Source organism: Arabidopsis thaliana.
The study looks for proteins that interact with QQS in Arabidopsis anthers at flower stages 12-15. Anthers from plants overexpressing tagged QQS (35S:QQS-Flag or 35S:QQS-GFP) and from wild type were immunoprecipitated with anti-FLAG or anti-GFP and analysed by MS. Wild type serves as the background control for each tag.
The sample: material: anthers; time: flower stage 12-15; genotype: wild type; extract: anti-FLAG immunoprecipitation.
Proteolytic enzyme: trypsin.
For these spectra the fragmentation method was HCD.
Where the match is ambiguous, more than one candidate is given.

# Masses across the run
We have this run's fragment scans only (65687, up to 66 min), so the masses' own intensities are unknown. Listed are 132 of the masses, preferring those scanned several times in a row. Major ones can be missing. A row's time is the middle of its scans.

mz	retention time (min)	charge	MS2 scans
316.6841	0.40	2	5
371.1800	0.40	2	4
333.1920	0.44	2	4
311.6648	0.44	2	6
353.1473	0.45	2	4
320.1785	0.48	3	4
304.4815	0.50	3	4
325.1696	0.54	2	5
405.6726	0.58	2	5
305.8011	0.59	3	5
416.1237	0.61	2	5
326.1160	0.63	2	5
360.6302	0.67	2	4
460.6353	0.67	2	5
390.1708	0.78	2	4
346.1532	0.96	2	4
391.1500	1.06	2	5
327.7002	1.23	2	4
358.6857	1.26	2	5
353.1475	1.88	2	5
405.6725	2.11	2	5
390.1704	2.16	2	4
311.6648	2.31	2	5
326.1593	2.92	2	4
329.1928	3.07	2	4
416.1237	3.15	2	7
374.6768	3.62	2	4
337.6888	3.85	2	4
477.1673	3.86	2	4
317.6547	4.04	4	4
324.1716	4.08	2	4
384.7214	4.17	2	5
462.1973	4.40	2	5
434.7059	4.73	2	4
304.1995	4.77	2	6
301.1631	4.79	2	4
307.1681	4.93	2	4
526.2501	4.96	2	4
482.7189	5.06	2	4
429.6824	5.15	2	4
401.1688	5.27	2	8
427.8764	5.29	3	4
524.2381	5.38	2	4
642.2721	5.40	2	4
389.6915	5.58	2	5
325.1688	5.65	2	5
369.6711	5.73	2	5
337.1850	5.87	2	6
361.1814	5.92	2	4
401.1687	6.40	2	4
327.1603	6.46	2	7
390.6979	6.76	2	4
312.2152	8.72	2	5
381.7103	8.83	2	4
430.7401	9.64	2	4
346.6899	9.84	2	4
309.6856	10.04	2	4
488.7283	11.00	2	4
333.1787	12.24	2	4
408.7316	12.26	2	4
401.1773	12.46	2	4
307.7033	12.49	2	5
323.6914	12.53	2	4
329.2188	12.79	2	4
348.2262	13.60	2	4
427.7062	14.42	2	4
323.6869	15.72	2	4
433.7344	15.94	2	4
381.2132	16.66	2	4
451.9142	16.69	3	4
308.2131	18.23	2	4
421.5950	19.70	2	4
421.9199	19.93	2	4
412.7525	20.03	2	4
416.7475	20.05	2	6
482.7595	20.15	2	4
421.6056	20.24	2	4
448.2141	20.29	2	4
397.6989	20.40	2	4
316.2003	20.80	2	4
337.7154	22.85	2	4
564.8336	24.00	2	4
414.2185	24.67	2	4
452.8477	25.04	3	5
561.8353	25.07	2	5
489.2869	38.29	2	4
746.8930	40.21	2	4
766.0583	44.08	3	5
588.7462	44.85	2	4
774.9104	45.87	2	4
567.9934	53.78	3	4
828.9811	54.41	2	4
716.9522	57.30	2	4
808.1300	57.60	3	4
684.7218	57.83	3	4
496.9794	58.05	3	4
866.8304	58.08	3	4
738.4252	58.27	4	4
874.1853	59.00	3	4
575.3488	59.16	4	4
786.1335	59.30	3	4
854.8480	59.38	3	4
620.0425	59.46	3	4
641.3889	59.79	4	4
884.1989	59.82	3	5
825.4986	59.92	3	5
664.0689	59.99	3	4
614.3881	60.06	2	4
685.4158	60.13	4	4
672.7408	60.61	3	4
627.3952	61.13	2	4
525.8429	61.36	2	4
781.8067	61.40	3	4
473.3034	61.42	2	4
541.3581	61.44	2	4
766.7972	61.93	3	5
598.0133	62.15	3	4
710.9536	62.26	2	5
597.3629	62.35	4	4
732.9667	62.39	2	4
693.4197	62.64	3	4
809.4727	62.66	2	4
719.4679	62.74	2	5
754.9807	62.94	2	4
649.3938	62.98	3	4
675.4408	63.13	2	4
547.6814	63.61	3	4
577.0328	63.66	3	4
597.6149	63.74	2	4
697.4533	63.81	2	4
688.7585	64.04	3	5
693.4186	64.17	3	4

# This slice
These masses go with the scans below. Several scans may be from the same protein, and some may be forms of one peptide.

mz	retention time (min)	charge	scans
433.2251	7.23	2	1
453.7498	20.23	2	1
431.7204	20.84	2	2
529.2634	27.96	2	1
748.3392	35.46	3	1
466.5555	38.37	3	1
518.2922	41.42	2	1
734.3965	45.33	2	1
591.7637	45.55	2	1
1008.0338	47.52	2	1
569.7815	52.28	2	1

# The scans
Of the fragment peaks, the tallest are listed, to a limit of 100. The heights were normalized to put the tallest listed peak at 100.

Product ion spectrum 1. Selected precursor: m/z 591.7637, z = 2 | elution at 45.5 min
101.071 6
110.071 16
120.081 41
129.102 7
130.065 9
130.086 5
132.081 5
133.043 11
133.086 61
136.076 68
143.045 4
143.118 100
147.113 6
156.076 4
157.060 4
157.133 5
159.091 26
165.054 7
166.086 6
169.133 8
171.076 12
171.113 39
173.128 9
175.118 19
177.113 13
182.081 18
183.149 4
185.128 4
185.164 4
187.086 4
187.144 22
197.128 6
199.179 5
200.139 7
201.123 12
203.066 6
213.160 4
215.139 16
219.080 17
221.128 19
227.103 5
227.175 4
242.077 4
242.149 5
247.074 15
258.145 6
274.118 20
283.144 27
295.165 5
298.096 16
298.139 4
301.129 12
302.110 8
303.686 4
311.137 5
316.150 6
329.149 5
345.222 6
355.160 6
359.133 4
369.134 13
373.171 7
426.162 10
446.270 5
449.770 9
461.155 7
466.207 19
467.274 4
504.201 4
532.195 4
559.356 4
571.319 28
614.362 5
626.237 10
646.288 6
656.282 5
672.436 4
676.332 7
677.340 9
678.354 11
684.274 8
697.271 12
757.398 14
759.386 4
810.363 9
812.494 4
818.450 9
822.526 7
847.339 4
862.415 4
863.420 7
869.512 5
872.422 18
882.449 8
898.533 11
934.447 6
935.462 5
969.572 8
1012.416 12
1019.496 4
Peak assignments:
166.086 → y1
329.149 → y2
466.207 → y3
626.237 → y4
697.271 → y5
810.363 → y6
1012.416 → y8
171.113 → b2
258.145 → b3
373.171 → b4
311.137 → y2-H2O
355.160 → b4-H2O
143.118 → a2
298.139 → int(LSD-H2O)
316.150 → int(LSD)
369.134 → int(AC(cam)H)
532.195 → int(AC(cam)HY)
110.071 → imm H
120.081 → imm F
133.043 → imm C(cam)
136.076 → imm Y
ID: GLSDLAC(cam)HYF (95%)
From: T-complex protein 1 subunit gamma (CCT3, Q84WV1)

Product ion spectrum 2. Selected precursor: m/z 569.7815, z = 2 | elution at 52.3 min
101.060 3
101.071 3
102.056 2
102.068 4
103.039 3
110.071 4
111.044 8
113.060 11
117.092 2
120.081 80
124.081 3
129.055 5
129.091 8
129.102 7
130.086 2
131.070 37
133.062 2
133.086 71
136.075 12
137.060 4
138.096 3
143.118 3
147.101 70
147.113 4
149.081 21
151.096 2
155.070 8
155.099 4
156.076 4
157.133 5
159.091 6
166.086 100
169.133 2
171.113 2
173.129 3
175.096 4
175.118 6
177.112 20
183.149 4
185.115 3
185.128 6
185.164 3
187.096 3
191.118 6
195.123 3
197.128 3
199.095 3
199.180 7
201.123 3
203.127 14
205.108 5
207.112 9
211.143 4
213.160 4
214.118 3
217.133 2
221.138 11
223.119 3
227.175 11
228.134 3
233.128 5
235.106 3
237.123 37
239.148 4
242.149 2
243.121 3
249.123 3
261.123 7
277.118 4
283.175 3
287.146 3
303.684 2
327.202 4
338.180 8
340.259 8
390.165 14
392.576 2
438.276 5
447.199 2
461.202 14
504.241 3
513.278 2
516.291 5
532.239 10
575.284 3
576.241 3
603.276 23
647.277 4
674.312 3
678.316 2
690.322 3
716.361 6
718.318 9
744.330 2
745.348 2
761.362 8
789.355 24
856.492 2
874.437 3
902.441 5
Peak assignments:
166.086 → y1
237.123 → y2
447.199 → b3
576.241 → b4
647.277 → b5
718.318 → b6
789.355 → b7
902.441 → b8
690.322 → a6
761.362 → a7
214.118 → int(AAA)
327.202 → int(AAAI)
390.165 → int(PYE)
461.202 → int(PYEA)
532.239 → int(PYEAA)
603.276 → int(PYEAAA)
102.056 → imm E
120.081 → imm F
136.075 → imm Y
159.091 → imm W
ID: WPYEAAAIAF (99%)
From: T-complex protein 1 subunit gamma (CCT3, Q84WV1)

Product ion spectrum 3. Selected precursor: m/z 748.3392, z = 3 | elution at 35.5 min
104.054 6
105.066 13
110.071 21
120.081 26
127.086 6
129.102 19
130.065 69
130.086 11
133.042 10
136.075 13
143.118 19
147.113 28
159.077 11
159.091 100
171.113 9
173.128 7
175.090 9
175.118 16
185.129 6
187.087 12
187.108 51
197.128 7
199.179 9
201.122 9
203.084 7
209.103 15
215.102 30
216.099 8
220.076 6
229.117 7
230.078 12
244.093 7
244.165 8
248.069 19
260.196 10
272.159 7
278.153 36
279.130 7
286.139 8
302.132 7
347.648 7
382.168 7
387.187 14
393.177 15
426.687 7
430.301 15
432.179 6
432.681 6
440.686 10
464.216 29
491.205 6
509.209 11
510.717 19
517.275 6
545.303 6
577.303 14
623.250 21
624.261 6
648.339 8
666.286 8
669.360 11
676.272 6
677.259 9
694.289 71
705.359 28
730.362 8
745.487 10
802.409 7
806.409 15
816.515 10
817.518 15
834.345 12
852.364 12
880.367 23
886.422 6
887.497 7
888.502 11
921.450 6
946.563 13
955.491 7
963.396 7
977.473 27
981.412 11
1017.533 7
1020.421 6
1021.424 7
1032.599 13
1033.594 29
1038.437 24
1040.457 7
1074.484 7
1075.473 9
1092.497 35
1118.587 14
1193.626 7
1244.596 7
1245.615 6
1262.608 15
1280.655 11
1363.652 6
Peak assignments:
147.113 → y1
278.153 → y2
393.177 → y3
464.216 → y4
577.303 → y5
648.339 → y6
705.359 → y7
806.409 → y8
977.473 → y10
1092.497 → y11
1262.608 → y13
1363.652 → y14
209.103 → b2
509.209 → b5
623.250 → b6
694.289 → b7
347.648 → b7++
880.367 → b8
440.686 → b8++
981.412 → b9
491.205 → b9++
1038.437 → b10
129.102 → y1-H2O
130.086 → y1-NH3
1074.484 → y11-H2O
1075.473 → y11-NH3
1244.596 → y13-H2O
676.272 → b7-H2O
677.259 → b7-NH3
432.179 → b8-NH3++
963.396 → b9-H2O
1020.421 → b10-H2O
510.717 → b10-H2O++
143.118 → int(GI-CO)
159.077 → int(TG)
171.113 → int(GI)
185.129 → int(AI)
201.122 → int(ID-CO)
216.099 → int(NT)
229.117 → int(ID)
244.093 → int(EN)
272.159 → int(TGI)
286.139 → int(GID)
387.187 → int(TGID)
104.054 → imm M
110.071 → imm H
159.091 → imm W
432.681 → b8-NH3++ 13C
1021.424 → b10-H2O 13C
ID: HANGENAWTGIDGNTGAIADMK (99%)
From: T-complex protein 1 subunit gamma (CCT3, Q84WV1)

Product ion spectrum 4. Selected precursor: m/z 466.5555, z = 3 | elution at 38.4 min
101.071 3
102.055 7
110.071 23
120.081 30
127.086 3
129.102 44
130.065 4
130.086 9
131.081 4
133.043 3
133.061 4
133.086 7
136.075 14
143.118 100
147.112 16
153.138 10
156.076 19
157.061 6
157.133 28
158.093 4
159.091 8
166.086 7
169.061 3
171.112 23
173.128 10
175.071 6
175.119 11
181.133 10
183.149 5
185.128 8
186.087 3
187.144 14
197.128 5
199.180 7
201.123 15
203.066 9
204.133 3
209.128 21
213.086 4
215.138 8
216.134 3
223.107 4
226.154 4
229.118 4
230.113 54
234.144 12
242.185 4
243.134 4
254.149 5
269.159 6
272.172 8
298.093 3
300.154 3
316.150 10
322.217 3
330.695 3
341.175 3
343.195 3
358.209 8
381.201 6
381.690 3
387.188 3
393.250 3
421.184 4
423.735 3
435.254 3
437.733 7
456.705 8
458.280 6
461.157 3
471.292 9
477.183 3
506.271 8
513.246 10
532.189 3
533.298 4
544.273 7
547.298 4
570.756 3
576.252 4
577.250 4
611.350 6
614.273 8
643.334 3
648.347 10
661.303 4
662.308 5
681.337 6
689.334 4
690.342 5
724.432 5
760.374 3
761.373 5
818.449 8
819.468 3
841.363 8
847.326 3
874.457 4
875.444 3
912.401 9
Against scan 1, this peptide measures about 215.13 Da heavier. Shared peaks include scan 1's b2. Moved by the same mass: scan 1's y2 to 544.273 (y4 here), y3 to 681.337 (y5 here), y4 to 841.363 (y6 here), y5 to 912.401 (y7 here).
Peak assignments:
147.112 → y1
234.144 → y2
544.273 → y4
681.337 → y5
341.175 → y5++
841.363 → y6
421.184 → y6++
912.401 → y7
456.705 → y7++
513.246 → y8++
570.756 → y9++
614.273 → y10++
171.112 → b2
129.102 → y1-H2O
130.086 → y1-NH3
216.134 → y2-H2O
662.308 → y11-NH3++
143.118 → a2
300.154 → int(DLA)
316.150 → int(LSD)
387.188 → int(SDLA)
461.157 → int(C(cam)HY)
110.071 → imm H
120.081 → imm F
133.043 → imm C(cam)
136.075 → imm Y
ID: GLSDLAC(cam)HYFSK (99%)
From: T-complex protein 1 subunit gamma (CCT3, Q84WV1)

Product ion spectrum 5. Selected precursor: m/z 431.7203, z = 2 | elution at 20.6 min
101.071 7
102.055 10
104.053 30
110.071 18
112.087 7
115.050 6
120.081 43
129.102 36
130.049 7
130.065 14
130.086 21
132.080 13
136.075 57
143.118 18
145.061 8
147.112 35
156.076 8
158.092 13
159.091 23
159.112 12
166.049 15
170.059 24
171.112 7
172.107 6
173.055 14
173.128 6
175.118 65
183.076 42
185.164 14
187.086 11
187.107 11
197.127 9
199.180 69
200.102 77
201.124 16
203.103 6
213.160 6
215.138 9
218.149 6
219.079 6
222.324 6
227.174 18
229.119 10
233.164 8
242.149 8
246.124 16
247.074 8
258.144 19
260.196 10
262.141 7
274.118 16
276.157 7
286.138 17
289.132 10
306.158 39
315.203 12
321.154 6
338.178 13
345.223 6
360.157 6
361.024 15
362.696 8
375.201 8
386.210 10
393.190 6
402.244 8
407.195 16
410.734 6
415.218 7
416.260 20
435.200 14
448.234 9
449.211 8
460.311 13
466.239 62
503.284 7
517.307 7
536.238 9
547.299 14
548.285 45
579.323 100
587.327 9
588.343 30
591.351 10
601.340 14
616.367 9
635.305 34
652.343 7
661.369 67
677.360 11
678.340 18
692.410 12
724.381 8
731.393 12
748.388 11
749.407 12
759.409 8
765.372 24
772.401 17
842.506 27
Peak assignments:
147.112 → y1
262.141 → y2
503.284 → y4
616.367 → y5
731.393 → y6
247.074 → b2
360.157 → b3
129.102 → y1-H2O
130.086 → y1-NH3
219.079 → a2
101.071 → imm Q
104.053 → imm M
ID: MDLLQDK (90%)
From: GPN-loop GTPase 3 (C24_LOCUS17771, A0A5S9XS00)

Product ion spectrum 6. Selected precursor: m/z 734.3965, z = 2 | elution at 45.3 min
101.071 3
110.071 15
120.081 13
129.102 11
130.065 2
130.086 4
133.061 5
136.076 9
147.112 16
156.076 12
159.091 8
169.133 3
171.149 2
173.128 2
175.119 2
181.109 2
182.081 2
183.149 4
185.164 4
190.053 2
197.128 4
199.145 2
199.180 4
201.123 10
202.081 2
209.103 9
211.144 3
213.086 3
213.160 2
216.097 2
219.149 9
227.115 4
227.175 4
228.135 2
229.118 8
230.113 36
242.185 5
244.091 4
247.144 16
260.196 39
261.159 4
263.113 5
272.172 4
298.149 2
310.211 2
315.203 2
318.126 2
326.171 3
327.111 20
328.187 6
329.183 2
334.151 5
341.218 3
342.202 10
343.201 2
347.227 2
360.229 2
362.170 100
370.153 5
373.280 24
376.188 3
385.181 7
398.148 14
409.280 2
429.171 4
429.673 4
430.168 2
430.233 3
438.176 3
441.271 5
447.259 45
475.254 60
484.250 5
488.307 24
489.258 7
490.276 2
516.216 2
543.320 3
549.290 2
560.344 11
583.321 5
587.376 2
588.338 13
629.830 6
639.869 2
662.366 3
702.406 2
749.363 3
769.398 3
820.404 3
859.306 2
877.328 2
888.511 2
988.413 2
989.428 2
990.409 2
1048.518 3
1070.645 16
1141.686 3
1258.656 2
Peak assignments:
147.112 → y1
260.196 → y2
347.227 → y3
549.290 → y5
662.366 → y6
1070.645 → y10
1141.686 → y11
639.869 → y12++
190.053 → b1
327.111 → b2
398.148 → b3
129.102 → y1-H2O
130.086 → y1-NH3
242.185 → y2-H2O
263.113 → b2-CH4SO
334.151 → b3-CH4SO
370.153 → a3
110.071 → imm H
ID: (ac)-M(ox)HAPVLVLSDSLK (99%)
From: T-complex protein 1 subunit gamma (CCT3, Q84WV1)

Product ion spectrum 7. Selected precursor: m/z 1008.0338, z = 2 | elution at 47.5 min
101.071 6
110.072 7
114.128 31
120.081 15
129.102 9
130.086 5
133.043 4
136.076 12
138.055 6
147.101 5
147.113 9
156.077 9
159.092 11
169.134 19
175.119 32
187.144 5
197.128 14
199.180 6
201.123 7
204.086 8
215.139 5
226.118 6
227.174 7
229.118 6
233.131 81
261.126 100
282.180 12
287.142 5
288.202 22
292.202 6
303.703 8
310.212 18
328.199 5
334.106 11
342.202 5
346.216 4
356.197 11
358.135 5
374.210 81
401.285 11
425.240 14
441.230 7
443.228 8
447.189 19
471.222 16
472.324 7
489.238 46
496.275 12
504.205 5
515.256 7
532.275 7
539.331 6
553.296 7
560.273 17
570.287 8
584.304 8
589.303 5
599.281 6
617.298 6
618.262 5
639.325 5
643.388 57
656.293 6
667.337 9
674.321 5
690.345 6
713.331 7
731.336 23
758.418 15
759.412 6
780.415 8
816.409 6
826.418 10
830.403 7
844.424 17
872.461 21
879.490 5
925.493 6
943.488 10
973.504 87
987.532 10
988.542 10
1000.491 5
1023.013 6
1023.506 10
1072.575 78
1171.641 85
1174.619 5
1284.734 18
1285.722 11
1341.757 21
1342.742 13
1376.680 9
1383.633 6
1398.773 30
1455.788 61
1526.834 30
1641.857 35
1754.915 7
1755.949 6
Peak assignments:
175.119 → y1
288.202 → y2
401.285 → y3
472.324 → y4
643.388 → y6
758.418 → y7
872.461 → y8
973.504 → y9
1072.575 → y10
1171.641 → y11
1284.734 → y12
1341.757 → y13
1398.773 → y14
1455.788 → y15
1526.834 → y16
1641.857 → y17
1754.915 → y18
261.126 → b2
374.210 → b3
489.238 → b4
560.273 → b5
617.298 → b6
674.321 → b7
731.336 → b8
844.424 → b9
943.488 → b10
197.128 → b2-CH4SO
310.212 → b3-CH4SO
356.197 → b3-H2O
425.240 → b4-CH4SO
471.222 → b4-H2O
496.275 → b5-CH4SO
553.296 → b6-CH4SO
599.281 → b6-H2O
667.337 → b8-CH4SO
713.331 → b8-H2O
826.418 → b9-H2O
879.490 → b10-CH4SO
925.493 → b10-H2O
233.131 → a2
346.216 → a3
589.303 → a6
199.180 → int(LL-CO)
201.123 → int(VT)
227.174 → int(LL)
229.118 → int(LD)
342.202 → int(LLD)
358.135 → int(DGNA)
ID: M(ox)LLDAGGGIVVTNDGNAILR (99%)
From: T-complex protein 1 subunit gamma (CCT3, Q84WV1)

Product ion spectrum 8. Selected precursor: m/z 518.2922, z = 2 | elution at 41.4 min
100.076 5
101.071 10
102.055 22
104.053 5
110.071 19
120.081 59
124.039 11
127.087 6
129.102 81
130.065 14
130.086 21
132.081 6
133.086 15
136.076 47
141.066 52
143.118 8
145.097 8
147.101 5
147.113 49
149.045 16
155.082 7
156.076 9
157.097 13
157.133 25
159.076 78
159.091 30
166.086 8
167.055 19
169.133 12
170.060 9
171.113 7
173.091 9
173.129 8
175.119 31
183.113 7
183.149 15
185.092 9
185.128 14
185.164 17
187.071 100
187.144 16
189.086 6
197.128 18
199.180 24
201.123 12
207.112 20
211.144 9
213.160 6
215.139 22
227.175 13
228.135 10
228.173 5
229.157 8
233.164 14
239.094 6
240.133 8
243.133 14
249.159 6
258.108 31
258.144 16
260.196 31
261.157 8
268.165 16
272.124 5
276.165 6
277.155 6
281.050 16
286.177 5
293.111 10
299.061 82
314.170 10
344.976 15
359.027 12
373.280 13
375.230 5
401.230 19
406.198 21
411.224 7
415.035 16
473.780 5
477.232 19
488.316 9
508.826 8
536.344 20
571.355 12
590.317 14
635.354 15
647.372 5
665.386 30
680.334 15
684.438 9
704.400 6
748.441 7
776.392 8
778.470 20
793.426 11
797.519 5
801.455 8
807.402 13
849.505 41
Peak assignments:
147.113 → y1
260.196 → y2
373.280 → y3
536.344 → y4
665.386 → y5
778.470 → y6
849.505 → y7
187.071 → b2
258.108 → b3
129.102 → y1-H2O
130.086 → y1-NH3
647.372 → y5-H2O
159.076 → a2
314.170 → int(EAL)
406.198 → int(LEY)
477.232 → int(ALEY)
102.055 → imm E
136.076 → imm Y
ID: GEALEYLLK (99%)
From: Probable sucrose-phosphatase 3b (SPP3B, Q93XN8)

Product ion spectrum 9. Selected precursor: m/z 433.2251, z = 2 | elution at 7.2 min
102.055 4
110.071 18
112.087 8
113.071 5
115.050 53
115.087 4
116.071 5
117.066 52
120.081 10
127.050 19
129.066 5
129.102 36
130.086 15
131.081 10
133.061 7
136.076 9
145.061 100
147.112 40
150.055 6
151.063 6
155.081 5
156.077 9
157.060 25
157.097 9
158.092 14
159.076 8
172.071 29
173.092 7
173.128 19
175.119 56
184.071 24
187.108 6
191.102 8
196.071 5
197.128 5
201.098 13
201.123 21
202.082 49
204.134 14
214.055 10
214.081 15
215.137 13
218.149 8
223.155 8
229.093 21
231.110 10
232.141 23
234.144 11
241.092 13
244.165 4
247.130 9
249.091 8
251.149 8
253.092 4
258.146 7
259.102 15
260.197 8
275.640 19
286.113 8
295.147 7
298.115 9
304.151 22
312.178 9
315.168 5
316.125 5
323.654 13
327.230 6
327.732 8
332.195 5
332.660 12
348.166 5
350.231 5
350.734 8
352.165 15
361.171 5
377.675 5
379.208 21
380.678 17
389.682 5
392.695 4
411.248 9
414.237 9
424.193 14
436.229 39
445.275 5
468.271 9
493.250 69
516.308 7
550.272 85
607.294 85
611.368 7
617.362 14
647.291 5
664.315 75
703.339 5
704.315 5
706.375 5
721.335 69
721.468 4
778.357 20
Peak assignments:
147.112 → y1
204.134 → y2
332.195 → y3
445.275 → y4
516.308 → y5
617.362 → y6
249.091 → b2
129.102 → y1-H2O
130.086 → y1-NH3
187.108 → y2-NH3
315.168 → y3-NH3
ID: TM(ox)TALQGK (90%)
From: T-complex protein 1 subunit gamma (CCT3, Q84WV1)

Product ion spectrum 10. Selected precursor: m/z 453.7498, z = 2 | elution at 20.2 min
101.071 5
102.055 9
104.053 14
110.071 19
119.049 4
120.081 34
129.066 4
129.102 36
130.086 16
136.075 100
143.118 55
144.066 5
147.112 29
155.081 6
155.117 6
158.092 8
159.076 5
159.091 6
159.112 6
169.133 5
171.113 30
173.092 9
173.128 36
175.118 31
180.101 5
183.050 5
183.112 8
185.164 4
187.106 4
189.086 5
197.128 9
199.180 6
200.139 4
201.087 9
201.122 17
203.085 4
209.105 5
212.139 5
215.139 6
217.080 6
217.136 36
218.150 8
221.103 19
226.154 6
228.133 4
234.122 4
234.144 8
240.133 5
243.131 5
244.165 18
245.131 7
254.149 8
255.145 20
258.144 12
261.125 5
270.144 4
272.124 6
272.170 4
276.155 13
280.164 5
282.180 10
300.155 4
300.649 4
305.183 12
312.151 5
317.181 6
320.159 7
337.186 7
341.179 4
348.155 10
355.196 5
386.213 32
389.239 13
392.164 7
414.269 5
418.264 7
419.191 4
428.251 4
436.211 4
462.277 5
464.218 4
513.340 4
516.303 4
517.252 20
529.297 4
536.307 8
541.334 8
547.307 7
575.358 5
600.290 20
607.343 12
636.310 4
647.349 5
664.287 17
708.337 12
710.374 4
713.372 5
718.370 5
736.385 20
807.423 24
Peak assignments:
147.112 → y1
276.155 → y2
389.239 → y3
536.307 → y4
607.343 → y5
736.385 → y6
807.423 → y7
171.113 → b2
300.155 → b3
129.102 → y1-H2O
130.086 → y1-NH3
258.144 → y2-H2O
718.370 → y6-H2O
143.118 → a2
272.124 → int(AEA)
348.155 → int(EAF)
419.191 → int(AEAF)
102.055 → imm E
120.081 → imm F
ID: VAEAFLEK (99%)
From: T-complex protein 1 subunit gamma (CCT3, Q84WV1)

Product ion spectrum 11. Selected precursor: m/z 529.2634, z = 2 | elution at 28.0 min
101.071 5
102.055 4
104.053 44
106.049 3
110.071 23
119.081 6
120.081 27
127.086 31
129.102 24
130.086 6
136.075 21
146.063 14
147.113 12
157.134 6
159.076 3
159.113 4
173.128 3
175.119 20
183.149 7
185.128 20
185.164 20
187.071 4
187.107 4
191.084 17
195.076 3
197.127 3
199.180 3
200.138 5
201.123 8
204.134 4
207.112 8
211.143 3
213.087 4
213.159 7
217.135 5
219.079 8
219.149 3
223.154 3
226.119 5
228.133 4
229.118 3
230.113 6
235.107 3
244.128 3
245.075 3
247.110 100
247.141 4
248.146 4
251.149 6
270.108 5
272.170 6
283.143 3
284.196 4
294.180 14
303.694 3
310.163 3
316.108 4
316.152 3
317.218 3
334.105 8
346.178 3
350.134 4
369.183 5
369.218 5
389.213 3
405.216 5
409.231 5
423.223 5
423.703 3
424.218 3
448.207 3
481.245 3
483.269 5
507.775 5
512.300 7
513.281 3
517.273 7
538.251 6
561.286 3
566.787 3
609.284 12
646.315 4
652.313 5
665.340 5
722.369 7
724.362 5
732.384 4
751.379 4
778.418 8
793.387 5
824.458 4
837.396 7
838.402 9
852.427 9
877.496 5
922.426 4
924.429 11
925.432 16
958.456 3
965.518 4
Peak assignments:
147.113 → y1
204.134 → y2
448.207 → y4
561.286 → y5
724.362 → y6
958.456 → y8
187.107 → b2
129.102 → y1-H2O
130.086 → y1-NH3
316.152 → y3-NH3
159.113 → a2
102.055 → imm E
120.081 → imm F
136.075 → imm Y
ID: VSFYIDEGK (90%)
From: Probable sucrose-phosphatase 3b (SPP3B, Q93XN8)

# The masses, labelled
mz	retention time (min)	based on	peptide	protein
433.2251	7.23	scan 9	TM(ox)TALQGK	CCT3
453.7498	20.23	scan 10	VAEAFLEK	CCT3
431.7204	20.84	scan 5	MDLLQDK	GPN-loop GTPase 3 (A0A5S9XS00)
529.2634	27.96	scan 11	VSFYIDEGK	SPP3B
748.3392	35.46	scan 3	HANGENAWTGIDGNTGAIADMK	CCT3
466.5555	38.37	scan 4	GLSDLAC(cam)HYFSK	CCT3
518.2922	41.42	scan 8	GEALEYLLK	SPP3B
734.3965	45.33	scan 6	(ac)-M(ox)HAPVLVLSDSLK	CCT3
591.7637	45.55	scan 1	GLSDLAC(cam)HYF	CCT3
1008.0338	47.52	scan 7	M(ox)LLDAGGGIVVTNDGNAILR	CCT3
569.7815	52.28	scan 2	WPYEAAAIAF	CCT3

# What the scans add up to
- Scans 1, 2, 3, 4, 6, 7, 9 and 10: 8 peptides of T-complex protein 1 subunit gamma (CCT3, Q84WV1). These scans cover residues 1-13, 47-66, 106-113, 295-306, 435-444 and 462-491 of its 555 residues.
- Scans 8 and 11: 2 peptides of Probable sucrose-phosphatase 3b (SPP3B, Q93XN8). These scans cover residues 131-139 and 178-186 of its 423 residues.